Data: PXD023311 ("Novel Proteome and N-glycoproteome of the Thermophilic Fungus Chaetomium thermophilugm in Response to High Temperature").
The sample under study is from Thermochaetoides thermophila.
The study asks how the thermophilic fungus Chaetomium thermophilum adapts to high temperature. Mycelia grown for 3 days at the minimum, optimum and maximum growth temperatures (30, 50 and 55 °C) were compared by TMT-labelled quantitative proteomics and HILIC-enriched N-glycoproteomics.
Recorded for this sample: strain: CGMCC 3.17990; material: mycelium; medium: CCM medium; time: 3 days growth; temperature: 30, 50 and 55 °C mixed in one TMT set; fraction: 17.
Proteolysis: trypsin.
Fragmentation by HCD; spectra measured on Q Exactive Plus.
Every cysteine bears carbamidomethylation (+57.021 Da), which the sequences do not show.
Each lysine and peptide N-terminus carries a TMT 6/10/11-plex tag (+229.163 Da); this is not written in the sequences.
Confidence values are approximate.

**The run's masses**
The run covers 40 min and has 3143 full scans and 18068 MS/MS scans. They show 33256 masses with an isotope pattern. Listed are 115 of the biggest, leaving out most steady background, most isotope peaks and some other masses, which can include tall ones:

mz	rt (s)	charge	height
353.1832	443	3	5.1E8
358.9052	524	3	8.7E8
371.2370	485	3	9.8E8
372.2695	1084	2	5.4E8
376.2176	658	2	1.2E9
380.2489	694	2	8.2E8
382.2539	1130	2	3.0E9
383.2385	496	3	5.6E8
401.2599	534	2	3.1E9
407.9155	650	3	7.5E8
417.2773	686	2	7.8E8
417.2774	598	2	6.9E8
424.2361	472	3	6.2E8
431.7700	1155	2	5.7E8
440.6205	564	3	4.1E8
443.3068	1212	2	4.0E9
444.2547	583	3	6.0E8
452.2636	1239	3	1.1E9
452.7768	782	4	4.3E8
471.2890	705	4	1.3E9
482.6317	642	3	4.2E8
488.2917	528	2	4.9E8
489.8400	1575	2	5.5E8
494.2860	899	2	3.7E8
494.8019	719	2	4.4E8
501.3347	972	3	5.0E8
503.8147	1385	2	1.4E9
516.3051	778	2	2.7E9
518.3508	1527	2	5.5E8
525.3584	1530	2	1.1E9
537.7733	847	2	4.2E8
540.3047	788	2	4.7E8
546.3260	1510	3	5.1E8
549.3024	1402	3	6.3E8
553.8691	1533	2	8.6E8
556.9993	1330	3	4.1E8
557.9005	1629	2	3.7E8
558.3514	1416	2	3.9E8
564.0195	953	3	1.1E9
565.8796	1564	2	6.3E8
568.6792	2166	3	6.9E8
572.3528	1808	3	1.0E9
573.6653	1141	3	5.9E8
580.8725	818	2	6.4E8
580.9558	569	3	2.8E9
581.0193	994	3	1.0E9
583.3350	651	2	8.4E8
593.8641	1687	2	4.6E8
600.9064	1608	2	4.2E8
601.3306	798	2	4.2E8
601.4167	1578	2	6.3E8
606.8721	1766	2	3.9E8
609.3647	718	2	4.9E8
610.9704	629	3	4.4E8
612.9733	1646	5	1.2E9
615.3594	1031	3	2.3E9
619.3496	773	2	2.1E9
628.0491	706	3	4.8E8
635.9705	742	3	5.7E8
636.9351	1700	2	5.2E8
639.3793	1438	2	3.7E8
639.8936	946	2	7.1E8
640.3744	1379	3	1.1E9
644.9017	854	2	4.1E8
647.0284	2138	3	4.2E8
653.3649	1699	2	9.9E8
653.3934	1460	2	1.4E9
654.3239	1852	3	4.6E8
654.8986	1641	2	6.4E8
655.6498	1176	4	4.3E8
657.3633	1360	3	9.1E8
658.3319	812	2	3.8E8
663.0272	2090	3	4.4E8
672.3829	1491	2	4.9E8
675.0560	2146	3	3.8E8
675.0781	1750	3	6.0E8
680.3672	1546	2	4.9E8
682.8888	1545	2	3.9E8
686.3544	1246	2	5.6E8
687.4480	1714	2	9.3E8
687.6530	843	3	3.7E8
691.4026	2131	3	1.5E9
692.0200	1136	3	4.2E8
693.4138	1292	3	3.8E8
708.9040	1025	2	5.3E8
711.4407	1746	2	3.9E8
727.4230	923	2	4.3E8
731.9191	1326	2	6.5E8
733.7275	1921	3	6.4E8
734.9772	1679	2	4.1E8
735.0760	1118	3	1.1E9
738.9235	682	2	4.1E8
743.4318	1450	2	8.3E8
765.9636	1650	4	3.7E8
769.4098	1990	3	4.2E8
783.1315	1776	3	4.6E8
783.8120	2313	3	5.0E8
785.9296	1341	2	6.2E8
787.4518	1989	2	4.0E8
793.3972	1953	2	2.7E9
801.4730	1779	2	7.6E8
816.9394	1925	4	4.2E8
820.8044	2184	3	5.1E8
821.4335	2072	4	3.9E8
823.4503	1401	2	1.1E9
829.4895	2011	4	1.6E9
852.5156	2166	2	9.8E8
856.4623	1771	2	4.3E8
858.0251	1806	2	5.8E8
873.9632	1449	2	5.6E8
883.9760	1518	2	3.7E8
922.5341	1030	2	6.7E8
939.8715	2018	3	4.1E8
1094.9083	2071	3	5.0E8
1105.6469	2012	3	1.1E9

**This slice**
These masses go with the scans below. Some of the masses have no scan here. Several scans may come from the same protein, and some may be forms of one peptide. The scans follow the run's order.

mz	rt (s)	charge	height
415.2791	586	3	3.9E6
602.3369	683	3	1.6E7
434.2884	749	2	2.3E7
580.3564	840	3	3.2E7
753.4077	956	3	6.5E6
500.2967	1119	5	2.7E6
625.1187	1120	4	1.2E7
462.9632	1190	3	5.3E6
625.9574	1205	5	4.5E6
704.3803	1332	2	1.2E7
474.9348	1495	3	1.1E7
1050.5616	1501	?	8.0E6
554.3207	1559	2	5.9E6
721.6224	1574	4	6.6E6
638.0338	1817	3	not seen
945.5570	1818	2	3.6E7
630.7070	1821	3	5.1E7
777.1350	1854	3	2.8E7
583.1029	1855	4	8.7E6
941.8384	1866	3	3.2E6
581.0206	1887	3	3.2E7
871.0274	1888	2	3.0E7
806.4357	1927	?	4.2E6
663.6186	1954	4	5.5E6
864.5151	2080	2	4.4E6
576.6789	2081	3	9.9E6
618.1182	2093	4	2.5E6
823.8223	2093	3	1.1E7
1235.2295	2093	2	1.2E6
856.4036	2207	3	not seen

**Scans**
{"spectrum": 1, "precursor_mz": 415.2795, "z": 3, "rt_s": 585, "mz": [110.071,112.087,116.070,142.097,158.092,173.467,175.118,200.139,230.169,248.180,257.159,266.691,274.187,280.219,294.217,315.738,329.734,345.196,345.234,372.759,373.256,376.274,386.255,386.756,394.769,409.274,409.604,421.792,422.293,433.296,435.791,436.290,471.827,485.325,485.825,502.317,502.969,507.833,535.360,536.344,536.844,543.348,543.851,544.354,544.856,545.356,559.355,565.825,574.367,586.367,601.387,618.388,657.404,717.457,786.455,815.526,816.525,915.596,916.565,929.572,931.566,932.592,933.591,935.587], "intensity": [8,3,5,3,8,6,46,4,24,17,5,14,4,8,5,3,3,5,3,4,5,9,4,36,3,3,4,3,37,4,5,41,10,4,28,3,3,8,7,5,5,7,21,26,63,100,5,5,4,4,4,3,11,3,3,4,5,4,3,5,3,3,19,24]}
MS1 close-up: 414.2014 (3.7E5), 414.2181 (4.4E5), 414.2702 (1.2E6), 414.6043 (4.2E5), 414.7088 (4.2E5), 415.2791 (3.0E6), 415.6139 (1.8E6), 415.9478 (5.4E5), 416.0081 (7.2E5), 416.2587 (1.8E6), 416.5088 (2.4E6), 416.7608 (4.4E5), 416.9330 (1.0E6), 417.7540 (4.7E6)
Candidate: KANVVVR
Posterior probability: 99%
Close rivals: none close
Source protein: P-type Na(+) transporter (CTHT_0030720, G0S451, Chaetomium thermophilum)
What each peak is: 112.09 immonium R-NH3, 158.09 y1-NH3, 175.12 y1, 230.17 cleaved tag, 257.16 y2-NH3, 274.19 y2, 294.22 b1 2+, 329.73 b2 2+, 373.26 y3, 386.76 b3 2+, 409.27 prec-H2O 3+, 409.60 prec-NH3 3+, 436.29 b4 2+, 485.83 b5 2+, 535.36 b6 2+, 586.37 y5, 657.40 y6

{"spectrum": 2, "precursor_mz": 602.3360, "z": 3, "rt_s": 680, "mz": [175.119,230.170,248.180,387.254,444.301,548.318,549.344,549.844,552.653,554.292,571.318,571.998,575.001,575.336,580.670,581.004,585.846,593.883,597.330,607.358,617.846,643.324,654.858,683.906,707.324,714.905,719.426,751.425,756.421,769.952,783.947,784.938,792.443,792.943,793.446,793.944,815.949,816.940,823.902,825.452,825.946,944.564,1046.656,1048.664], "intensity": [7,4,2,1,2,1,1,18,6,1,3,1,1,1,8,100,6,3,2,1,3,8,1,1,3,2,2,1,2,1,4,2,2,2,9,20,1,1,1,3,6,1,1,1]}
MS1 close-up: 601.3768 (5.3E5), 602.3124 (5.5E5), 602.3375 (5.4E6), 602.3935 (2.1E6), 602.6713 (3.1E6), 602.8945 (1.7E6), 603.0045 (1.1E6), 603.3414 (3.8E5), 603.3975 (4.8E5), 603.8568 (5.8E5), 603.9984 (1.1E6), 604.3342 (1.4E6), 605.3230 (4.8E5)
Candidate: M[+15.9949]QSDGLKPVAER
Posterior probability: 99%
Close rivals: none close
Source protein: Mitochondrial 2-oxoglutarate/malate carrier protein (CTHT_0042630, G0SAK7, Chaetomium thermophilum)
What each peak is: 175.12 y1, 230.17 cleaved tag, 549.84 y8 2+, 554.29 y5-NH3, 571.32 y5, 581.00 prec-CH4SO 3+, 607.36 y9 2+, 617.85 b7 2+, 643.32 b4-CH4SO, 707.32 b4, 714.91 y11 2+, 751.43 b10 2+, 815.95 b11 2+

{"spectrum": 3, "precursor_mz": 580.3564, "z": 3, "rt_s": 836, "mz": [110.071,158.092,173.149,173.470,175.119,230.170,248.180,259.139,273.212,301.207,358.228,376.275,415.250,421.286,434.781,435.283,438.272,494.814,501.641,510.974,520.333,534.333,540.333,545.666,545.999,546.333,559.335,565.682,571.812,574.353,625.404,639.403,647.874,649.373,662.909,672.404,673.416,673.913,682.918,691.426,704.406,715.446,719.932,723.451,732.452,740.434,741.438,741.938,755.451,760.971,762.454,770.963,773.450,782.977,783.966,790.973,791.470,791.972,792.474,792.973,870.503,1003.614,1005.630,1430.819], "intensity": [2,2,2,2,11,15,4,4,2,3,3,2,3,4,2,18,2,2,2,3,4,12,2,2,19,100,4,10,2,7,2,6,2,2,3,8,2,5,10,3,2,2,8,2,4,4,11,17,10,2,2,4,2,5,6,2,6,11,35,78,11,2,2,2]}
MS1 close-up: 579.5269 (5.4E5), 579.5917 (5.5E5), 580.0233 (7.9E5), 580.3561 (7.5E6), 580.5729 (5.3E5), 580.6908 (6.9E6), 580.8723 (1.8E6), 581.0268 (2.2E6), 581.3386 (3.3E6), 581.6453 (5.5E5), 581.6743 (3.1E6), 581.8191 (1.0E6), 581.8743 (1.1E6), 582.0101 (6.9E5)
Candidate: AGGPKPTPLSVTR
Posterior probability: 99%
Close rivals: none close
Source protein: Mitochondrial 2-oxoglutarate/malate carrier protein (CTHT_0042630, G0SAK7, Chaetomium thermophilum)
What each peak is: 158.09 y1-NH3, 175.12 y1, 230.17 cleaved tag, 259.14 y2-NH3, 273.21 a1, 301.21 b1, 358.23 b2, 415.25 b3, 435.28 b5 2+, 534.33 b7 2+, 574.35 prec-H2O 3+, 639.40 b9 2+, 662.91 y10 2+, 672.40 y6, 673.91 b10-H2O 2+, 682.92 b10 2+, 691.43 y11 2+, 719.93 y12 2+, 723.45 b11-H2O 2+, 732.45 b11 2+, 773.45 y7, 782.98 b12 2+, 870.50 y8

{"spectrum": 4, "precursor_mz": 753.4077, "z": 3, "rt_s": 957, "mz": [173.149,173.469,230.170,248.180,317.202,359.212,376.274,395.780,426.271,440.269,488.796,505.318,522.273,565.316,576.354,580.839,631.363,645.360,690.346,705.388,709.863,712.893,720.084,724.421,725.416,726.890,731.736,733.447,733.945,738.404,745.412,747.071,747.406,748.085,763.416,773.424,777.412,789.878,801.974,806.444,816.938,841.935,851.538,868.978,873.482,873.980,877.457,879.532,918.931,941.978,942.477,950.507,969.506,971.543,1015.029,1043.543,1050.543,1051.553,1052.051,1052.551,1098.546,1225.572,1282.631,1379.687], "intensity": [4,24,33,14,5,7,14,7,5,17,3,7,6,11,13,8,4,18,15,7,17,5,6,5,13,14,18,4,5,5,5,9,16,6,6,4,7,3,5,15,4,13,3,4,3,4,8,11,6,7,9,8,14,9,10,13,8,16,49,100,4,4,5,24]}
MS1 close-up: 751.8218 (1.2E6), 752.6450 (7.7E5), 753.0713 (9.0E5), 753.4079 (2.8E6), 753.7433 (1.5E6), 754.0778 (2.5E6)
Candidate: EYKPPSEYTEAEK
Posterior probability: 99%
Close rivals: none close
Source protein: Putative nicotinamide mononucleotide transmembrane transporter protein (CTHT_0050380, G0SD11, Chaetomium thermophilum)
What each peak is: 230.17 cleaved tag, 359.21 b1, 376.27 y1, 440.27 b3 2+, 488.80 b4 2+, 505.32 y2, 522.27 b2, 576.35 y3, 580.84 b6 2+, 645.36 b7 2+, 690.35 y10 2+, 726.89 b8 2+, 747.41 prec-H2O 3+, 777.41 b9 2+, 806.44 y5, 841.94 b10 2+, 851.54 a3, 868.98 y11 2+, 877.46 b11 2+, 879.53 b3, 941.98 b12 2+, 942.48 b12 2+ isotope, 950.51 y12 2+, 969.51 y6, 1098.55 y7, 1282.63 y9, 1379.69 y10

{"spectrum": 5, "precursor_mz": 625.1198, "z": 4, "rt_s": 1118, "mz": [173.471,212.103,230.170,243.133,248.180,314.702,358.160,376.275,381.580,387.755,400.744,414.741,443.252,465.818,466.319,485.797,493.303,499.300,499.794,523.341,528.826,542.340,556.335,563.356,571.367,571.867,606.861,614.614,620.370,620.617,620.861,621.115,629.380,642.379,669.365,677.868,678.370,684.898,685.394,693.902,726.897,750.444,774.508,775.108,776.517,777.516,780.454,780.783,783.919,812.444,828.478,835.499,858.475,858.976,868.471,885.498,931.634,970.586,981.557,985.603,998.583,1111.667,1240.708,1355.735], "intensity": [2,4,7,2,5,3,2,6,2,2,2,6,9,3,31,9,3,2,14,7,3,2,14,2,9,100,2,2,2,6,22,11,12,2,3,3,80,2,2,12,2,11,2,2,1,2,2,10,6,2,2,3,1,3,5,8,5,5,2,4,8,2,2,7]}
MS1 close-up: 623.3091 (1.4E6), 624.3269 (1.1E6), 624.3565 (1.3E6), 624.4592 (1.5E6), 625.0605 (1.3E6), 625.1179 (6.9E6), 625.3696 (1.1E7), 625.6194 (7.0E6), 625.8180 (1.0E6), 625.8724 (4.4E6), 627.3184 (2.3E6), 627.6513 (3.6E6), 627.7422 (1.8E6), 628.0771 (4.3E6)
Candidate: RLEAEGILEDPNPTKK
Posterior probability: 99%
Close rivals: none close
Source protein: DNA replication ATP-dependent helicase/nuclease DNA2 (CTHT_0042860, G0SAN0, Chaetomium thermophilum)
What each peak is: 212.10 internal-PN, 230.17 cleaved tag, 243.13 internal-LE, 314.70 b3 2+, 358.16 internal-LED, 376.28 y1, 381.58 y6 3+, 414.74 b5 2+, 443.25 b6 2+, 466.32 y4 2+, 499.79 b7 2+, 523.34 y5 2+, 556.34 b8 2+, 563.36 y6-NH3 2+, 571.87 y6 2+, 620.37 y7-H2O 2+, 620.62 prec-H2O 4+, 620.86 b9 2+, 629.38 y7 2+, 669.37 b10-H2O 2+, 678.37 b10 2+, 684.90 y8-H2O 2+, 685.39 y8-NH3 2+, 693.90 y8 2+, 726.90 b11 2+, 750.44 y9 2+, 783.92 b12 2+, 828.48 b5, 835.50 y11 2+, 868.47 b6-NH3, 885.50 b6, 931.63 y4, 970.59 a7, 981.56 b7-NH3, 998.58 b7, 1111.67 b8, 1240.71 b9, 1355.74 b10

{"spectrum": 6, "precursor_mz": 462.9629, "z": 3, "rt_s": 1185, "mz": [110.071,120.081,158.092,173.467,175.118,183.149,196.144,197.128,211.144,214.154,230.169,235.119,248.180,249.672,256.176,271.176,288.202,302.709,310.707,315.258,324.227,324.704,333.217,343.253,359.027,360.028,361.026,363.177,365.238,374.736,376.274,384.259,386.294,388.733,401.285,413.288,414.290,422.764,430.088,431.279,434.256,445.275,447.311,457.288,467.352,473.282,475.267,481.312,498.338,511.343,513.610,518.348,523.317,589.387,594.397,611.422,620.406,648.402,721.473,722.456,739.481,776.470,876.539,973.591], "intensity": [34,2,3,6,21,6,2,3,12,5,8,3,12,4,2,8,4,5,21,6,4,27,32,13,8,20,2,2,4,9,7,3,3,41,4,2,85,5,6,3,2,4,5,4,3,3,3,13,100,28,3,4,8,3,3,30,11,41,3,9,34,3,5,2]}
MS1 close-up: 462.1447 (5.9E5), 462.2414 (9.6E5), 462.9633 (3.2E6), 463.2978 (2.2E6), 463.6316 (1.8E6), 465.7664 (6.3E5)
Candidate: LAPHQIPLIR
Posterior probability: 99%
Close rivals: none close
Source protein: DNA helicase (CTHT_0067000, G0SGN6, Chaetomium thermophilum)
What each peak is: 110.07 immonium H, 158.09 y1-NH3, 175.12 y1, 183.15 internal-IP-CO, 211.14 internal-IP, 230.17 cleaved tag, 235.12 internal-PH, 249.67 y4 2+, 271.18 y2-NH3, 288.20 y2, 315.26 a1, 324.23 internal-IPL, 324.70 b4 2+, 343.25 b1, 363.18 internal-PHQ, 384.26 y3-NH3, 386.29 a2, 388.73 b5 2+, 401.29 y3, 414.29 b2, 445.28 b6 2+, 457.29 prec-NH3 3+, 481.31 y4-NH3, 498.34 y4, 511.34 b3, 594.40 y5-NH3, 611.42 y5, 620.41 a4, 648.40 b4, 722.46 y6-NH3, 739.48 y6, 876.54 y7, 973.59 y8

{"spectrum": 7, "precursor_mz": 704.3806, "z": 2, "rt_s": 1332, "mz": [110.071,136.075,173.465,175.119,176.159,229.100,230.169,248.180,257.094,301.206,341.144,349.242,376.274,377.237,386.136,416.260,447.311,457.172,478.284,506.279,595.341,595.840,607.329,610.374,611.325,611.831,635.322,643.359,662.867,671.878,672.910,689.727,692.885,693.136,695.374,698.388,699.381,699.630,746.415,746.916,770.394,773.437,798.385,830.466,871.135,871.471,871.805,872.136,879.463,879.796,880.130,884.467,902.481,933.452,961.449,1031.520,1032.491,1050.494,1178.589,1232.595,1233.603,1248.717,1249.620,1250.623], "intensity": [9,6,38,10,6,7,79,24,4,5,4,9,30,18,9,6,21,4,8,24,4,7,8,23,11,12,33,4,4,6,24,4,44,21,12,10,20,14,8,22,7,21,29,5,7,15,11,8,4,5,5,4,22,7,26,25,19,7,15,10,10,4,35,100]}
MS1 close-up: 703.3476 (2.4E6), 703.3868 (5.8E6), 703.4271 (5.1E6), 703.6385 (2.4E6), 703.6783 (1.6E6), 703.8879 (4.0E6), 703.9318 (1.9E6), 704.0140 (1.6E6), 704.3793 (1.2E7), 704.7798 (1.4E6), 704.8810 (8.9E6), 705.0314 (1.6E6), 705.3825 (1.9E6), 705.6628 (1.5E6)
Candidate: FEEYYAK
Posterior probability: 99%
Close rivals: none close
Source protein: sterol 22-desaturase (CTHT_0029760, G0S8G1, Chaetomium thermophilum)
What each peak is: 136.08 immonium Y, 230.17 cleaved tag, 349.24 a1, 376.27 y1, 377.24 b1, 447.31 y2, 478.28 a2, 506.28 b2, 607.33 a3, 610.37 y3, 635.32 b3, 695.37 prec-H2O 2+, 770.39 a4, 773.44 y4, 798.39 b4, 884.47 y5-H2O, 902.48 y5, 933.45 a5, 961.45 b5, 1031.52 y6, 1032.49 b6

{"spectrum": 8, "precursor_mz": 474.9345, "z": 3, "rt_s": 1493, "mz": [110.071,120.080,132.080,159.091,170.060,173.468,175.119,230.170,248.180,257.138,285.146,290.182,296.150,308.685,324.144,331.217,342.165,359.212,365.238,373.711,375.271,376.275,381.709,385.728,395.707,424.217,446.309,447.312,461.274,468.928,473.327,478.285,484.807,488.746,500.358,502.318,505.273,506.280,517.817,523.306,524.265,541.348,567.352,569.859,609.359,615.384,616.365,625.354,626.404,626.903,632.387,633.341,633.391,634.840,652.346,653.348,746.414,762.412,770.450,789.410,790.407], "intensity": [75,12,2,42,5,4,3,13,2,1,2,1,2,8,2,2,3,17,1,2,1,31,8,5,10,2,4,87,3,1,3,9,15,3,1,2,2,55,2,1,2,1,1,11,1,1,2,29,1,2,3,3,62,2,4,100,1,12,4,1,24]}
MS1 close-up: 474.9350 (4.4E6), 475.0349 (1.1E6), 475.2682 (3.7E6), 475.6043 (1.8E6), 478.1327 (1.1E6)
Candidate: EFFHWAK
Posterior probability: 99%
Close rivals: none close
Source protein: Phosphatase-like protein (CTHT_0037080, G0S7P6, Chaetomium thermophilum)
What each peak is: 110.07 immonium H, 120.08 immonium F, 159.09 immonium W, 230.17 cleaved tag, 296.15 internal-HW-CO, 308.69 y3-NH3 2+, 324.14 internal-HW, 331.22 a1, 359.21 b1, 376.28 y1, 385.73 y4 2+, 395.71 b4 2+, 447.31 y2, 468.93 prec-H2O 3+, 478.29 a2, 488.75 b5 2+, 506.28 b2, 524.27 b6 2+, 615.38 y3-H2O, 616.37 y3-NH3, 625.35 a3, 633.39 y3, 653.35 b3, 762.41 a4, 770.45 y4, 790.41 b4

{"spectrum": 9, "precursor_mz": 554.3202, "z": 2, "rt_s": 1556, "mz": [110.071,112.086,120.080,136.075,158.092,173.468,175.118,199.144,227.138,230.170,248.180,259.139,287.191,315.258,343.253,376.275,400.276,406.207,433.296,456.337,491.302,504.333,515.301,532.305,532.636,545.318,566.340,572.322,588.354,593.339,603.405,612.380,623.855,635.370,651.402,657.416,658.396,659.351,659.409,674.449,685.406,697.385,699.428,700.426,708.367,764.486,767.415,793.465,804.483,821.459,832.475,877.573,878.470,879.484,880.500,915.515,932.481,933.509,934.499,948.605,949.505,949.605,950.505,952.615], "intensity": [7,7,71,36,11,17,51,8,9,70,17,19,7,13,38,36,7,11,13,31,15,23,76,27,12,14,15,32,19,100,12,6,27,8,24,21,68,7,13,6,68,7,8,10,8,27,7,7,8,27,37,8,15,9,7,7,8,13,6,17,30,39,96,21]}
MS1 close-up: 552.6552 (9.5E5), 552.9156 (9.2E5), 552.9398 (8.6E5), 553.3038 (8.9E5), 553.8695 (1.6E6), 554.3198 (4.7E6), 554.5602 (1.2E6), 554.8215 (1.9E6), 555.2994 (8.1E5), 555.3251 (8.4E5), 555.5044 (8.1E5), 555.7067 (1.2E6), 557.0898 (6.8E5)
Candidate: GLN[+0.9840]GLFTR
Posterior probability: 99%
Close rivals: none close
Source protein: sterol 22-desaturase (CTHT_0029760, G0S8G1, Chaetomium thermophilum)
What each peak is: 112.09 immonium R-NH3, 120.08 immonium F, 158.09 y1-NH3, 175.12 y1, 230.17 cleaved tag, 259.14 y2-NH3, 287.19 b1, 400.28 b2, 406.21 y3-NH3, 515.30 b3, 545.32 prec-H2O 2+, 572.32 b4, 593.34 y5, 657.42 a5, 685.41 b5, 708.37 y6, 804.48 a6, 832.48 b6, 915.52 b7-H2O

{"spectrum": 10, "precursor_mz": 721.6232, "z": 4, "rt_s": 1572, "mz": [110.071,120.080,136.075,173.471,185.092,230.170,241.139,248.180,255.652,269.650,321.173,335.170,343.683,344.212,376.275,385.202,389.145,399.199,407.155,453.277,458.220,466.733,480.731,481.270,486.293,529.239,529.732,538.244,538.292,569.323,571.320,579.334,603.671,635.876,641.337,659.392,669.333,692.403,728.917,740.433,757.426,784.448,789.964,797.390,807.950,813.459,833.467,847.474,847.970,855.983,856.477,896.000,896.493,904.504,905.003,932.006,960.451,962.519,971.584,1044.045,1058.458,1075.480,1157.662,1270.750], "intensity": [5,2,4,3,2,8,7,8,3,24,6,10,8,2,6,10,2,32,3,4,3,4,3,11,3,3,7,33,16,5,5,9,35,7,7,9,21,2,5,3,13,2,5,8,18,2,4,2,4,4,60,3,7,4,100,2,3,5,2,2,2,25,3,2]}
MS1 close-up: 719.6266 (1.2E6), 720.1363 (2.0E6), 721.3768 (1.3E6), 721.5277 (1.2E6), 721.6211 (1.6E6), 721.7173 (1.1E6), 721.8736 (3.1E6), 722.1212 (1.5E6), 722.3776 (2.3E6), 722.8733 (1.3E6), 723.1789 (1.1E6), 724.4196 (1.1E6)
Candidate: GGHGMQYDPPTGWLWGVRPGEK
Posterior probability: 99%
Close rivals: none close
Source protein: DNA replication ATP-dependent helicase/nuclease DNA2 (CTHT_0042860, G0SAN0, Chaetomium thermophilum)
What each peak is: 110.07 immonium H, 136.08 immonium Y, 230.17 cleaved tag, 241.14 b3 2+, 269.65 b4 2+, 335.17 b5 2+, 344.21 b2, 376.28 y1, 399.20 b6 2+, 407.16 internal-QYD, 453.28 a3, 480.73 b7 2+, 481.27 b3, 486.29 y7 2+, 529.24 b8-H2O 2+, 529.73 b8-NH3 2+, 538.24 b8 2+, 538.29 b4, 571.32 y13 3+, 579.33 y8 2+, 603.67 y14 3+, 635.88 y9 2+, 641.34 a5, 659.39 y4, 669.33 b5, 728.92 y10 2+, 757.43 y11 2+, 797.39 b6, 807.95 y12 2+, 847.47 y13-H2O 2+, 847.97 y13-NH3 2+, 856.48 y13 2+, 896.00 y14-H2O 2+, 896.49 y14-NH3 2+, 905.00 y14 2+, 960.45 b7, 962.52 y15 2+, 971.58 y7, 1044.05 y16 2+, 1058.46 b8-NH3, 1075.48 b8, 1157.66 y8, 1270.75 y9

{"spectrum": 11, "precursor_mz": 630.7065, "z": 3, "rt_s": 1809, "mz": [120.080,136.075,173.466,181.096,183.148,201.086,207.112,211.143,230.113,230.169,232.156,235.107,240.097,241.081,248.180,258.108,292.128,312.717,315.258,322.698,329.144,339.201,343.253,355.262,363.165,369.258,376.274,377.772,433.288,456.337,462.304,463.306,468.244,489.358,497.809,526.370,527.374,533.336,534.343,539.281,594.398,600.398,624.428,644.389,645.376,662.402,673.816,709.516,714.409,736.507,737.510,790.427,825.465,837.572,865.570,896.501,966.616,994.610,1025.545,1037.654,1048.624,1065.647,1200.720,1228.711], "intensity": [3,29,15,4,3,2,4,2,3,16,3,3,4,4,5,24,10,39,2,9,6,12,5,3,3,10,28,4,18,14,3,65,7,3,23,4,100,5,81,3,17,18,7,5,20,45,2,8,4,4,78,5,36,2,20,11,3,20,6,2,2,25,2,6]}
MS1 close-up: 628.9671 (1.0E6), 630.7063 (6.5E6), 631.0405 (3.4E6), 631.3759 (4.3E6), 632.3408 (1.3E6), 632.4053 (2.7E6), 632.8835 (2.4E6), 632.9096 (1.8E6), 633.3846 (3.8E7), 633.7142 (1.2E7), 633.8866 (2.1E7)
Candidate: LLAPIQEAYQASK
Posterior probability: 99%
Close rivals: none close
Source protein: Tyrosine--tRNA ligase (CTHT_0045260, G0S9B8, Chaetomium thermophilum)
What each peak is: 136.08 immonium Y, 183.15 internal-PI-CO, 201.09 internal-EA, 207.11 internal-AY-CO, 211.14 internal-PI, 230.11 internal-QE-CO, 230.17 cleaved tag, 232.16 y2 2+, 235.11 internal-AY, 240.10 internal-QE-H2O, 258.11 internal-QE, 292.13 internal-YQ, 315.26 a1, 322.70 y4-H2O 2+, 329.14 internal-QEA, 339.20 internal-PIQ, 343.25 b1, 363.17 internal-AYQ, 376.27 y1, 456.34 b2, 463.31 y2, 468.24 internal-PIQE, 527.37 b3, 534.34 y3, 539.28 internal-PIQEA, 624.43 b4, 644.39 y4-H2O, 645.38 y4-NH3, 662.40 y4, 709.52 a5, 737.51 b5, 825.47 y5, 837.57 a6, 865.57 b6, 896.50 y6, 966.62 a7, 994.61 b7, 1025.55 y7, 1037.65 a8, 1048.62 b8-NH3, 1065.65 b8, 1200.72 a9, 1228.71 b9

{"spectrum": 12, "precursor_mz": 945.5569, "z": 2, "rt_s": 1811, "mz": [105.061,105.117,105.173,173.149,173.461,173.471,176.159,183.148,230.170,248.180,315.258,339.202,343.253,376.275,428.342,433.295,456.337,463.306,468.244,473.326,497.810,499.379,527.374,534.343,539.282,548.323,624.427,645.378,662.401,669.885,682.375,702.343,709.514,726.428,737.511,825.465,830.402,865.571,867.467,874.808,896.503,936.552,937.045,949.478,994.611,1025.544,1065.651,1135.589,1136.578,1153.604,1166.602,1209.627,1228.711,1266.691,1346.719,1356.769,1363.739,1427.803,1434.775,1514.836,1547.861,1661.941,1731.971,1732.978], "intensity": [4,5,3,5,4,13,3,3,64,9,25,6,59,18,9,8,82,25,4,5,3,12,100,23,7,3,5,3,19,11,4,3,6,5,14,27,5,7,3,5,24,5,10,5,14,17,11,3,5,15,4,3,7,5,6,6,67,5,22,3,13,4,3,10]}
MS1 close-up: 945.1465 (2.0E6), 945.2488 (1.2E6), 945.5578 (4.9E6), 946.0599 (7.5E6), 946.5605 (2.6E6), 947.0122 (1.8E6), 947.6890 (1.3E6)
Same neutral mass as scan 11, in a different charge state and at about the same time. Shared peaks include that scan's b9, y1, y2, y3, y4, y5, y6 and y7.
Candidate: LLAPIQEAYQASK
Posterior probability: 99%
Close rivals: none close
Source protein: Tyrosine--tRNA ligase (CTHT_0045260, G0S9B8, Chaetomium thermophilum)
What each peak is: 230.17 cleaved tag, 315.26 a1, 339.20 internal-PIQ, 343.25 b1, 376.28 y1, 428.34 a2, 456.34 b2, 463.31 y2, 468.24 internal-PIQE, 499.38 a3, 527.37 b3, 534.34 y3, 539.28 internal-PIQEA, 624.43 b4, 645.38 y4-NH3, 662.40 y4, 682.38 y10 2+, 702.34 internal-PIQEAY, 709.51 a5, 737.51 b5, 825.47 y5, 865.57 b6, 896.50 y6, 936.55 prec-H2O 2+, 937.05 prec-NH3 2+, 994.61 b7, 1025.54 y7, 1065.65 b8, 1135.59 y8-H2O, 1136.58 y8-NH3, 1153.60 y8, 1228.71 b9, 1266.69 y9, 1346.72 y10-NH3, 1356.77 b10, 1363.74 y10, 1427.80 b11, 1434.78 y11, 1514.84 b12, 1547.86 y12

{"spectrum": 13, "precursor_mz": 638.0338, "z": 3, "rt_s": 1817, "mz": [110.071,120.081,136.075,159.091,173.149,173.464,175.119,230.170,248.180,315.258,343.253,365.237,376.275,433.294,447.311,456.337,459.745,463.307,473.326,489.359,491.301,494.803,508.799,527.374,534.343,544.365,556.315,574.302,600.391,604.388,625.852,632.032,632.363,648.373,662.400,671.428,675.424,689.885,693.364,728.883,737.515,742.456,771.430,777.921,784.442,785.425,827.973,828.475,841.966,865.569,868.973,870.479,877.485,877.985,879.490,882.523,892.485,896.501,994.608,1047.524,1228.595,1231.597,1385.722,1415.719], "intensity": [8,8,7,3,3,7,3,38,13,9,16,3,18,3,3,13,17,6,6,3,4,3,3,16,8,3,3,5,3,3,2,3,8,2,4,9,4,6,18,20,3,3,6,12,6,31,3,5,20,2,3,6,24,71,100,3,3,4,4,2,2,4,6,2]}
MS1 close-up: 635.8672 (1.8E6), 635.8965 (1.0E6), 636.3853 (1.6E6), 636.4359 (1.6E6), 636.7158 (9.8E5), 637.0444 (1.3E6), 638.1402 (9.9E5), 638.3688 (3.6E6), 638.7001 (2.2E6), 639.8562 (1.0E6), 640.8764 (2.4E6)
Compared with scan 12, the neutral mass is about 21.98 Da heavier. Shared peaks include scan 12's b3, b5, b6, y1, y2, y3, y4 and y6. Moved by the same mass, divided by the ion's charge: scan 12's y7 to 1047.52, y10 to 1385.72, y10 2+ to 693.36.
Candidate: LLAPIQEAYQASK and a sodium ion in place of a proton (+21.982 Da), position not fixed by the fragments
Posterior probability: 90%
Close rivals: none close
Source protein: Tyrosine--tRNA ligase (CTHT_0045260, G0S9B8, Chaetomium thermophilum)
What each peak is: 136.08 immonium Y, 230.17 cleaved tag, 315.26 a1, 343.25 b1, 376.28 y1, 456.34 b2, 463.31 y2, 527.37 b3, 534.34 y3, 632.03 prec-H2O 3+, 632.36 prec-NH3 3+, 662.40 y4, 693.36 y10 2+, 728.88 y11 2+, 737.52 b5, 785.43 y12 2+, 865.57 b6, 896.50 y6, 1047.52 y7, 1385.72 y10

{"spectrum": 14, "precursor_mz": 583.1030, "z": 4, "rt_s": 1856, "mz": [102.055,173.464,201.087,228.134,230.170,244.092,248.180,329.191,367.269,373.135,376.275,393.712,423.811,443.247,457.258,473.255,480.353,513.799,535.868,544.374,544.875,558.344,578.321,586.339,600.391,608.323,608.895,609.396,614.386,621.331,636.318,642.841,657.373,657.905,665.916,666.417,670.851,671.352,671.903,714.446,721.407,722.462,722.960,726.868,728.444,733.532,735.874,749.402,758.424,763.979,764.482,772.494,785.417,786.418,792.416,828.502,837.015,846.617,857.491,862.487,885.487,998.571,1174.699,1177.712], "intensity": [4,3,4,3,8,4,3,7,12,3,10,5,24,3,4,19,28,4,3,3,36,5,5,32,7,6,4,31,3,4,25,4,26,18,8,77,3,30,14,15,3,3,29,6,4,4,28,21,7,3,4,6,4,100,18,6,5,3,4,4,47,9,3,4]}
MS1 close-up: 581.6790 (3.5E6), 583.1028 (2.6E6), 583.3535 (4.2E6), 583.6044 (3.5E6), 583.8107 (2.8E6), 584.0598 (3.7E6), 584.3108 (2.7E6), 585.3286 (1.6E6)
Candidate: ENLAEVLNEEIIKK
Posterior probability: 99%
Close rivals: none close
Source protein: Tyrosine--tRNA ligase (CTHT_0045260, G0S9B8, Chaetomium thermophilum)
What each peak is: 102.06 immonium E, 201.09 internal-AE, 228.13 internal-NL, 230.17 cleaved tag, 244.09 internal-NE, 367.27 y2 2+, 373.14 internal-NEE, 376.28 y1, 423.81 y3 2+, 473.26 b2, 480.35 y4 2+, 535.87 y5-H2O 2+, 544.88 y5 2+, 558.34 y10 3+, 586.34 b3, 600.39 y6-H2O 2+, 609.40 y6 2+, 657.37 b4, 657.91 y7-NH3 2+, 666.42 y7 2+, 714.45 y8-NH3 2+, 722.96 y8 2+, 733.53 y2, 758.42 a5, 763.98 y9-NH3 2+, 764.48 y9-NH3 2+ isotope, 772.49 y9 2+, 786.42 b5, 828.50 y10-NH3 2+, 837.02 y10 2+, 846.62 y3, 857.49 a6, 885.49 b6, 998.57 b7

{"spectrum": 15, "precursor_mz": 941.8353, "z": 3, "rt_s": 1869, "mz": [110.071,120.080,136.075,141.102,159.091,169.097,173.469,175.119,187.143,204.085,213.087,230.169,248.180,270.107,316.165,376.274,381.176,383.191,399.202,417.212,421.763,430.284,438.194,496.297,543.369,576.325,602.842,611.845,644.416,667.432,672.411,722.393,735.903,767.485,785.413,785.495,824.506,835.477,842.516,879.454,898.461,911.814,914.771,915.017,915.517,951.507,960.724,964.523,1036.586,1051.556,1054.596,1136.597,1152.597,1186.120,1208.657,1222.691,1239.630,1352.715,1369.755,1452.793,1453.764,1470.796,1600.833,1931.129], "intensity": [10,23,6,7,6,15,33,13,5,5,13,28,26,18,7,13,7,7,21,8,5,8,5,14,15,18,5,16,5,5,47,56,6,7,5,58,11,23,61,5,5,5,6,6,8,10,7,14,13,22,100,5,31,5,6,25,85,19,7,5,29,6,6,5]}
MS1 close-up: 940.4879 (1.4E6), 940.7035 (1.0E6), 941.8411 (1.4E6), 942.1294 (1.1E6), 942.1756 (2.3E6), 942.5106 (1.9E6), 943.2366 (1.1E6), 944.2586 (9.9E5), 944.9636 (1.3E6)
Candidate: TVLELGPDPAFTISTSELPEHAIR selected as M+1
Posterior probability: 90%
Close rivals: none close
Source protein: DNA helicase (CTHT_0067000, G0SGN6, Chaetomium thermophilum)
What each peak is: 110.07 immonium H, 120.08 immonium F, 141.10 internal-PA-CO, 169.10 internal-PA, 175.12 y1, 213.09 internal-PD, 230.17 cleaved tag, 270.11 internal-GPD, 316.17 internal-PAF, 381.18 internal-PDPA, 383.19 internal-LGPD, 417.21 internal-PAFT, 430.28 b2, 496.30 y4, 543.37 b3, 644.42 a4, 672.41 b4, 722.39 y6, 767.49 b5-H2O, 785.50 b5, 824.51 b6-H2O, 835.48 y7, 842.52 b6, 964.52 y8, 1036.59 b8-H2O, 1051.56 y9, 1054.60 b8, 1152.60 y10, 1222.69 b10, 1239.63 y11, 1352.72 y12, 1369.76 b11, 1452.79 b12-H2O, 1453.76 y13, 1470.80 b12, 1600.83 y14

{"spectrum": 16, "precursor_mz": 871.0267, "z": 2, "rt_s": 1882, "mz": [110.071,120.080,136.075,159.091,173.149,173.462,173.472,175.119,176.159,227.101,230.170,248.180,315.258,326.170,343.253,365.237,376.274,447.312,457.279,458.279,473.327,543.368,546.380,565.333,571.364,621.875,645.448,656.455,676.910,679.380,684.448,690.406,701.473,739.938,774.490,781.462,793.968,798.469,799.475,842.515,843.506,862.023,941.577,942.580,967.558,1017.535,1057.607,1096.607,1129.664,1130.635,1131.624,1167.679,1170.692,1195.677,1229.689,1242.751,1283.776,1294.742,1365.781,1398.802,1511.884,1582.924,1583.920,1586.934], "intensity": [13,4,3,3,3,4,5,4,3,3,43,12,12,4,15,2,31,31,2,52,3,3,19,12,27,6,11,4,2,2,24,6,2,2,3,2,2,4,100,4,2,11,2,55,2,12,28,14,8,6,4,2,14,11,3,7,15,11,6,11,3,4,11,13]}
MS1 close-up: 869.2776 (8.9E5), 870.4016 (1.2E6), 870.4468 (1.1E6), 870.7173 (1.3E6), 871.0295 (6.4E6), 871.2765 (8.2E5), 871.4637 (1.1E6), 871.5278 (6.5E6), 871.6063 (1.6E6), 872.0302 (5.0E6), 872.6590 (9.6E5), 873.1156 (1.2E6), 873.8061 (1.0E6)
Candidate: IDLLDAPEVVAK
Posterior probability: 95%
Close rivals: IDLLDPAEVVAK (5%)
Source protein: Tyrosine--tRNA ligase (CTHT_0045260, G0S9B8, Chaetomium thermophilum)
What each peak is for the leading candidate: 227.10 internal-PE, 230.17 cleaved tag, 315.26 a1, 326.17 internal-PEV, 343.25 b1, 376.27 y1, 447.31 y2, 458.28 b2, 543.37 a3, 546.38 y3, 571.36 b3, 645.45 y4, 656.46 a4, 684.45 b4, 774.49 y5, 781.46 b5-H2O, 799.48 b5, 862.02 prec-H2O 2+, 942.58 y7, 967.56 b7, 1057.61 y8, 1096.61 b8, 1167.68 a9, 1170.69 y9, 1195.68 b9, 1283.78 y10, 1294.74 b10, 1365.78 b11, 1398.80 y11

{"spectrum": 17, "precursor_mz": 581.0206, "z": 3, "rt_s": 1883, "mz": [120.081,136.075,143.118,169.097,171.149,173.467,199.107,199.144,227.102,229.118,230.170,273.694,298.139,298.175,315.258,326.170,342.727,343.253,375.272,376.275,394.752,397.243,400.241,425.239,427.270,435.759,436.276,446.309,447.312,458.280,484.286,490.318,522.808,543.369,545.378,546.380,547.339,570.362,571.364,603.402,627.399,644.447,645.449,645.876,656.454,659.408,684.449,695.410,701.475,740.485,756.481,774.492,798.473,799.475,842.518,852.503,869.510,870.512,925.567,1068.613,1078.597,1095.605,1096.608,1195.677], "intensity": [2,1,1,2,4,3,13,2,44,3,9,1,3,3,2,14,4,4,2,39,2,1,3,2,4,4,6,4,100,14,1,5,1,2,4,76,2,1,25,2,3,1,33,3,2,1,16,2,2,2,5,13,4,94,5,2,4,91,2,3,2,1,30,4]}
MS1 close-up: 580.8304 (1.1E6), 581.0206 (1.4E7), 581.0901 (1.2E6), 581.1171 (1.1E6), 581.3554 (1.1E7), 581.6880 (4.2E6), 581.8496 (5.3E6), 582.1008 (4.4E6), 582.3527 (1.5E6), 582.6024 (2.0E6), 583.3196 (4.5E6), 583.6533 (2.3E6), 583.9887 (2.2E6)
The same neutral mass as scan 16, at another charge and at about the same time. Recurring here: scan 16's b5, b8, b9, y1, y2, y3, y4 and y5.
Candidate: IDLLDAPEVVAK
Posterior probability: 99%
Close rivals: none close
Source protein: Tyrosine--tRNA ligase (CTHT_0045260, G0S9B8, Chaetomium thermophilum)
What each peak is: 169.10 internal-AP, 171.15 internal-VV-CO, 199.11 internal-PE-CO, 199.14 internal-VV, 227.10 internal-PE, 229.12 internal-DL, 230.17 cleaved tag, 273.69 y3 2+, 298.14 internal-APE, 315.26 a1, 326.17 internal-PEV, 343.25 b1, 376.28 y1, 425.24 internal-PEVV, 427.27 y6-H2O 2+, 436.28 y6 2+, 447.31 y2, 458.28 b2, 543.37 a3, 546.38 y3, 571.36 b3, 645.45 y4, 656.45 a4, 684.45 b4, 756.48 y5-H2O, 774.49 y5, 799.48 b5, 842.52 a6, 852.50 b6-H2O, 870.51 b6, 1068.61 a8, 1078.60 b8-H2O, 1096.61 b8, 1195.68 b9

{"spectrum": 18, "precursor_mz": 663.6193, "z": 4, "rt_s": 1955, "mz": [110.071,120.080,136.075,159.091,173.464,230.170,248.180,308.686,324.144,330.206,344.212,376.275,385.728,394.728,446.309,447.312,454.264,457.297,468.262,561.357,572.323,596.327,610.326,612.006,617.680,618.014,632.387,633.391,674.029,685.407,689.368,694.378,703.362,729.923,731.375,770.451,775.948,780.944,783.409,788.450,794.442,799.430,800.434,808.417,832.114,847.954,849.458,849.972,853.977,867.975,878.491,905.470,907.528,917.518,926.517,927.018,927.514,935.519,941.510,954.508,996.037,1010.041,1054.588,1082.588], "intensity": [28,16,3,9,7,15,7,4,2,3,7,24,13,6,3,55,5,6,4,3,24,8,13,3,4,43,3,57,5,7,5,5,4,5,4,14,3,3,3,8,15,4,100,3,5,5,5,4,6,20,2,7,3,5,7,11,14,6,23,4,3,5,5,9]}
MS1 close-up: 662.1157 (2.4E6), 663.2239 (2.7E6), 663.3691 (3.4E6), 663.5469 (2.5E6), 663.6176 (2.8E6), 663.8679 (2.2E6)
Against scan 8, this peptide measures about 1228.67 Da heavier. Shared peaks include that scan's y1, y2, y3, y4 and y4 2+. Shifted by that mass, divided by the ion's charge: that scan's b4 2+ to 1010.04 (b13 2+ here).
Candidate: NIDLDPGFKEFFHWAK
Posterior probability: 99%
Close rivals: none close
Source protein: Phosphatase-like protein (CTHT_0037080, G0S7P6, Chaetomium thermophilum)
What each peak is: 110.07 immonium H, 120.08 immonium F, 159.09 immonium W, 230.17 cleaved tag, 308.69 y3-NH3 2+, 324.14 internal-HW, 344.21 b1, 376.28 y1, 385.73 y4 2+, 447.31 y2, 457.30 b2, 572.32 b3, 618.01 y11 3+, 633.39 y3, 685.41 b4, 729.92 b9 2+, 770.45 y4, 775.95 y8 2+, 783.41 b5-NH3, 788.45 internal-PGFKE, 794.44 b10 2+, 800.43 b5, 867.98 b11 2+, 917.52 y5, 926.52 y11 2+, 927.02 y11 2+ isotope, 927.51 y11 2+ 2nd isotope, 935.52 internal-PGFKEF, 941.51 b12 2+, 954.51 b7, 1010.04 b13 2+

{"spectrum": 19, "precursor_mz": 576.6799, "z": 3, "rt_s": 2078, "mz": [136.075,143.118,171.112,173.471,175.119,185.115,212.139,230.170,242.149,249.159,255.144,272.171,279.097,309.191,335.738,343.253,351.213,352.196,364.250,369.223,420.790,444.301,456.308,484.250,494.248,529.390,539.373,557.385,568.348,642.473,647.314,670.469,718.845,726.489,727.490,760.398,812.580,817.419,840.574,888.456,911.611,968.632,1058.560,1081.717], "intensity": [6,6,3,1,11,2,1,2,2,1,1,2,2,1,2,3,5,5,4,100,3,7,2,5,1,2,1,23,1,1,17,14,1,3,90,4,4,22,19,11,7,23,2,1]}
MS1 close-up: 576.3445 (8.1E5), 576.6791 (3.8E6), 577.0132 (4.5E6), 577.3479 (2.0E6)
Candidate: LTLLGLAGIYDPPR
Posterior probability: 99%
Close rivals: none close
Source protein: P-type Na(+) transporter (CTHT_0030720, G0S451, Chaetomium thermophilum)
What each peak is: 136.08 immonium Y, 143.12 internal-LG-CO, 171.11 internal-LG, 175.12 y1, 185.12 y3 2+, 230.17 cleaved tag, 242.15 internal-GLA, 255.14 y2-NH3, 272.17 y2, 279.10 internal-YD, 343.25 b1, 351.21 y3-H2O, 352.20 y3-NH3, 369.22 y3, 444.30 b2, 484.25 y4, 529.39 a3, 539.37 b3-H2O, 557.39 b3, 642.47 a4, 647.31 y5, 670.47 b4, 727.49 b5, 760.40 y6, 812.58 a6, 817.42 y7, 840.57 b6, 888.46 y8, 911.61 b7, 968.63 b8, 1058.56 y10, 1081.72 b9

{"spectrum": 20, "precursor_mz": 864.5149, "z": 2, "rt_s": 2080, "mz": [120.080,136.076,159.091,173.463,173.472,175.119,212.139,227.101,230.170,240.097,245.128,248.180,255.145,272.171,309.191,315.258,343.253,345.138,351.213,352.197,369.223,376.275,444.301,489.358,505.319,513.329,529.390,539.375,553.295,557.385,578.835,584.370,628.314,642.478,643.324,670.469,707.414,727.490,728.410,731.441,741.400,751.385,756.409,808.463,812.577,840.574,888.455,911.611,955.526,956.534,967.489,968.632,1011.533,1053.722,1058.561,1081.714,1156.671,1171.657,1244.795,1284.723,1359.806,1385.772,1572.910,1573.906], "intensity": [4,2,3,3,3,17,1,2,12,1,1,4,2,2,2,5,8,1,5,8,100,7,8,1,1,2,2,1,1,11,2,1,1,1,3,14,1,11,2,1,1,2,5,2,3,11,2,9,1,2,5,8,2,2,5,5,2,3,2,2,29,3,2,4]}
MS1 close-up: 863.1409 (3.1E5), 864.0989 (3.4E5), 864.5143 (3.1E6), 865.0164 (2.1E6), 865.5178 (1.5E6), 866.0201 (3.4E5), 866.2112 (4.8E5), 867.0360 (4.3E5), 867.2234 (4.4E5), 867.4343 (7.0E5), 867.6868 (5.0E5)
Same neutral mass as scan 19, in a different charge state and at about the same time. The peaks in common include that scan's b7, b8, b9, y1, y2, y3, y8 and y10.
Candidate: LTLLGLAGIYDPPR
Posterior probability: 99%
Close rivals: none close
Source protein: P-type Na(+) transporter (CTHT_0030720, G0S451, Chaetomium thermophilum)
What each peak is: 136.08 immonium Y, 175.12 y1, 230.17 cleaved tag, 255.15 y2-NH3, 272.17 y2, 315.26 a1, 343.25 b1, 351.21 y3-H2O, 352.20 y3-NH3, 369.22 y3, 444.30 b2, 529.39 a3, 539.38 b3-H2O, 557.39 b3, 642.48 a4, 670.47 b4, 727.49 b5, 812.58 a6, 840.57 b6, 888.46 y8, 911.61 b7, 968.63 b8, 1053.72 a9, 1058.56 y10, 1081.71 b9, 1284.72 y12, 1359.81 b11, 1385.77 y13

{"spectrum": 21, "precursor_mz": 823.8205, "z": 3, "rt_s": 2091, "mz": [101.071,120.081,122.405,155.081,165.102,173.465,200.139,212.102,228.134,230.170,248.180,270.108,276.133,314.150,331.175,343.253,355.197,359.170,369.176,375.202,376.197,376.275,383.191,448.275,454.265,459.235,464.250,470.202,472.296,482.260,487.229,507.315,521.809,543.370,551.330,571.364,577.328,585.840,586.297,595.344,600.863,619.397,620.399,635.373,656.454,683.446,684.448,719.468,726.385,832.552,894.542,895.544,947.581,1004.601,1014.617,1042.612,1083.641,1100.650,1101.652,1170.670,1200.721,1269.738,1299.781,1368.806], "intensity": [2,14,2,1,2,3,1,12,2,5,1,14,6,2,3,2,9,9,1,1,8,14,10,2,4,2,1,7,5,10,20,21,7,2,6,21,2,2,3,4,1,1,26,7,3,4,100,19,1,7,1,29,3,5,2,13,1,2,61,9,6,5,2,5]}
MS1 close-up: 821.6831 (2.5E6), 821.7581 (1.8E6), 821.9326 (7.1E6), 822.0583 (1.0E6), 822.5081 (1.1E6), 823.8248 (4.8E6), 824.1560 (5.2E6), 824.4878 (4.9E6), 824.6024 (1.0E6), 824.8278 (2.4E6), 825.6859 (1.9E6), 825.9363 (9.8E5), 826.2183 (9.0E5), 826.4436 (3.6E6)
Candidate: IEVIPNFQVVPGDIVIMK
Posterior probability: 99%
Close rivals: none close
Source protein: P-type Na(+) transporter (CTHT_0030720, G0S451, Chaetomium thermophilum)
What each peak is: 101.07 immonium Q, 120.08 immonium F, 155.08 internal-PG, 200.14 internal-QV-CO, 212.10 internal-PN, 228.13 internal-QV, 230.17 cleaved tag, 270.11 internal-PGD, 276.13 internal-FQ, 343.25 b1, 359.17 internal-PNF, 369.18 internal-VPGD, 375.20 internal-FQV, 376.28 y1, 383.19 internal-PGDI, 472.30 b2, 482.26 internal-PGDIV, 487.23 internal-PNFQ, 507.32 y2, 543.37 a3, 551.33 y8 2+, 571.36 b3, 586.30 internal-PNFQV, 595.34 internal-PGDIVI, 600.86 y9 2+, 620.40 y3, 656.45 a4, 684.45 b4, 719.47 y4, 832.55 y5, 895.54 b6, 947.58 y6, 1004.60 y7, 1014.62 a7, 1042.61 b7, 1083.64 y8-H2O, 1101.65 y8, 1170.67 b8, 1200.72 y9, 1269.74 b9, 1299.78 y10, 1368.81 b10

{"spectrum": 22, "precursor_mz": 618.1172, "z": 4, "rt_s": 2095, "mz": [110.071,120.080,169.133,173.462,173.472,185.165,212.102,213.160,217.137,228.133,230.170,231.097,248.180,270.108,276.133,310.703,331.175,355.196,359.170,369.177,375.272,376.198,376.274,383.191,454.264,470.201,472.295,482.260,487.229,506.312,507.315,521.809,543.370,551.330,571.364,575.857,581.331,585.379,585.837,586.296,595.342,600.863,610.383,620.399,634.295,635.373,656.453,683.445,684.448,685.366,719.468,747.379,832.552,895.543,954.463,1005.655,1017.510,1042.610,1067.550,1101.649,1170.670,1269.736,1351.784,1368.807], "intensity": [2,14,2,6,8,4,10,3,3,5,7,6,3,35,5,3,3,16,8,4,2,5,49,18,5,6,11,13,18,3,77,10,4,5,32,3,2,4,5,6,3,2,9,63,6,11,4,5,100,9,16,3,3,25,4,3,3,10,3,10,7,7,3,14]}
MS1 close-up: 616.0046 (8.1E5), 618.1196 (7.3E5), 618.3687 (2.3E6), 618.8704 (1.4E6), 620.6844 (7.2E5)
Same neutral mass as scan 21, in a different charge state and at about the same time. The peaks in common include scan 21's y1, y2, y3, y4, y5, y8, y8 2+ and y9 2+.
Candidate: IEVIPNFQVVPGDIVIMK
Posterior probability: 99%
Close rivals: none close
Source protein: P-type Na(+) transporter (CTHT_0030720, G0S451, Chaetomium thermophilum)
What each peak is: 120.08 immonium F, 185.17 internal-VI-CO, 212.10 internal-PN, 213.16 internal-VI, 228.13 internal-QV, 230.17 cleaved tag, 270.11 internal-PGD, 276.13 internal-FQ, 310.70 y3 2+, 359.17 internal-PNF, 369.18 internal-VPGD, 376.27 y1, 383.19 internal-PGDI, 472.30 b2, 482.26 internal-PGDIV, 487.23 internal-PNFQ, 507.32 y2, 543.37 a3, 551.33 y8 2+, 571.36 b3, 586.30 internal-PNFQV, 595.34 internal-PGDIVI, 600.86 y9 2+, 620.40 y3, 656.45 a4, 684.45 b4, 685.37 internal-PNFQVV, 719.47 y4, 832.55 y5, 895.54 b6, 1042.61 b7, 1101.65 y8, 1170.67 b8, 1269.74 b9, 1351.78 b10-NH3, 1368.81 b10

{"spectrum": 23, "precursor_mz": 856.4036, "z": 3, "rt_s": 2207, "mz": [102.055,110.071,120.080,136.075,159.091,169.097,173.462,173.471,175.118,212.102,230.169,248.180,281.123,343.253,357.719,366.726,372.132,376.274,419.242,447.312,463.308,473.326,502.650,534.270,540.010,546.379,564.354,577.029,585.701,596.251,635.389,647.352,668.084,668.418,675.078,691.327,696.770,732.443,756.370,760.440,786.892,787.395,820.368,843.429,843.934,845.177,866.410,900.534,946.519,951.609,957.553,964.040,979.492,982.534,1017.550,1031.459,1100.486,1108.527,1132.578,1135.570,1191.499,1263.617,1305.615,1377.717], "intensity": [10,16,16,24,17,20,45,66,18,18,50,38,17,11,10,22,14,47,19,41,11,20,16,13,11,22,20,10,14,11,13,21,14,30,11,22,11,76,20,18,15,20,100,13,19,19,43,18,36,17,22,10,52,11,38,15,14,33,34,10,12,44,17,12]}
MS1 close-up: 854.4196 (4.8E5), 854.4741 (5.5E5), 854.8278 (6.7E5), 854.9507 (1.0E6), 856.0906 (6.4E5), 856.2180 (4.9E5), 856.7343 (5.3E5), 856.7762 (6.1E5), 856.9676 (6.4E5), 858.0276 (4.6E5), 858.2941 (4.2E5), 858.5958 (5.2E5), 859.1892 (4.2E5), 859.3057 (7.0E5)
Candidate: M[+15.9949]EAGGEPNCIMDAWILDMIR
Posterior probability: 99%
Close rivals: none close
Source protein: sterol 22-desaturase (CTHT_0029760, G0S8G1, Chaetomium thermophilum)
What each peak is: 102.06 immonium E, 159.09 immonium W, 175.12 y1, 230.17 cleaved tag, 372.13 internal-PNC, 419.24 y3, 534.27 y4, 647.35 y5, 691.33 b5, 756.37 b6-CH4SO, 760.44 y6, 820.37 b6, 946.52 y7, 1017.55 y8, 1031.46 b8, 1132.58 y9, 1191.50 b9, 1263.62 y10

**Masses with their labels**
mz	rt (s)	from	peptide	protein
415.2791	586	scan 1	KANVVVR	P-type Na(+) transporter (G0S451)
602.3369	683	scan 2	M[+15.9949]QSDGLKPVAER	Mitochondrial 2-oxoglutarate/malate carrier protein (G0SAK7)
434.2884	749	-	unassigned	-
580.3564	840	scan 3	AGGPKPTPLSVTR	Mitochondrial 2-oxoglutarate/malate carrier protein (G0SAK7)
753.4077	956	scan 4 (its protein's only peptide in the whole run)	EYKPPSEYTEAEK	Putative nicotinamide mononucleotide transmembrane transporter protein (G0SD11) (rests on one peptide)
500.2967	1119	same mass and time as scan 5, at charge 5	RLEAEGILEDPNPTKK	DNA replication ATP-dependent helicase/nuclease DNA2 (G0SAN0)
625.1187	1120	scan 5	RLEAEGILEDPNPTKK	DNA replication ATP-dependent helicase/nuclease DNA2 (G0SAN0)
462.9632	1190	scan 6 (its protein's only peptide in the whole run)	LAPHQIPLIR	DNA helicase (G0SGN6) (rests on one peptide)
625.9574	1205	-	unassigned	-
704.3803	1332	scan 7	FEEYYAK	sterol 22-desaturase (G0S8G1)
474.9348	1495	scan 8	EFFHWAK	Phosphatase-like protein (G0S7P6)
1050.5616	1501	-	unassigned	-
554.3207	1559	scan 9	GLN[+0.9840]GLFTR	sterol 22-desaturase (G0S8G1)
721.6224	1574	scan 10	GGHGMQYDPPTGWLWGVRPGEK	DNA replication ATP-dependent helicase/nuclease DNA2 (G0SAN0)
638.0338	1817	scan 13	LLAPIQEAYQASK with a sodium ion in place of a proton (+21.982 Da) (unlocalised)	Tyrosine--tRNA ligase (G0S9B8)
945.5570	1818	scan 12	LLAPIQEAYQASK	Tyrosine--tRNA ligase (G0S9B8)
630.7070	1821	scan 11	LLAPIQEAYQASK	Tyrosine--tRNA ligase (G0S9B8)
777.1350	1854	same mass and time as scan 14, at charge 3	ENLAEVLNEEIIKK	Tyrosine--tRNA ligase (G0S9B8)
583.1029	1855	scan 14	ENLAEVLNEEIIKK	Tyrosine--tRNA ligase (G0S9B8)
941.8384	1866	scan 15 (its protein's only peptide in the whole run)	TVLELGPDPAFTISTSELPEHAIR selected as M+1	DNA helicase (G0SGN6) (rests on one peptide)
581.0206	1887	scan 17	IDLLDAPEVVAK	Tyrosine--tRNA ligase (G0S9B8)
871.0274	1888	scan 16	IDLLDAPEVVAK	Tyrosine--tRNA ligase (G0S9B8)
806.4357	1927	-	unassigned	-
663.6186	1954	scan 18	NIDLDPGFKEFFHWAK	Phosphatase-like protein (G0S7P6)
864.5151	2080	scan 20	LTLLGLAGIYDPPR	P-type Na(+) transporter (G0S451)
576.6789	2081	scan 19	LTLLGLAGIYDPPR	P-type Na(+) transporter (G0S451)
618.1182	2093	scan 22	IEVIPNFQVVPGDIVIMK	P-type Na(+) transporter (G0S451)
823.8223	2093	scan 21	IEVIPNFQVVPGDIVIMK	P-type Na(+) transporter (G0S451)
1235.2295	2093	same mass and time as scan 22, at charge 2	IEVIPNFQVVPGDIVIMK	P-type Na(+) transporter (G0S451)
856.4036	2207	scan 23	M[+15.9949]EAGGEPNCIMDAWILDMIR	sterol 22-desaturase (G0S8G1)

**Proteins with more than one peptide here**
- Scans 1, 19, 20, 21 and 22: 3 peptides of P-type Na(+) transporter (CTHT_0030720, G0S451, Chaetomium thermophilum). These scans cover residues 130-147, 355-361 and 663-676 of its 1158 residues.
- Scans 2 and 3: 2 peptides of Mitochondrial 2-oxoglutarate/malate carrier protein (CTHT_0042630, G0SAK7, Chaetomium thermophilum). These scans cover residues 60-72 and 153-164 of its 314 residues.
- Scans 5 and 10: 2 peptides of DNA replication ATP-dependent helicase/nuclease DNA2 (CTHT_0042860, G0SAN0, Chaetomium thermophilum). These scans cover residues 1767-1788 and 1832-1847 of its 1848 residues.
- Scans 6 and 15: 2 peptides of DNA helicase (CTHT_0067000, G0SGN6, Chaetomium thermophilum). These scans cover residues 250-273 and 477-486 of its 890 residues.
- Scans 7, 9 and 23: 3 peptides of sterol 22-desaturase (CTHT_0029760, G0S8G1, Chaetomium thermophilum). These scans cover residues 91-97, 163-170 and 284-303 of its 541 residues.
- Scans 8 and 18: 2 peptides of Phosphatase-like protein (CTHT_0037080, G0S7P6, Chaetomium thermophilum). These scans cover residues 87-102 of its 232 residues.
- Scans 11, 12, 13, 14, 16 and 17: 3 peptides of Tyrosine--tRNA ligase (CTHT_0045260, G0S9B8, Chaetomium thermophilum). These scans cover residues 15-28, 232-243 and 325-337 of its 399 residues.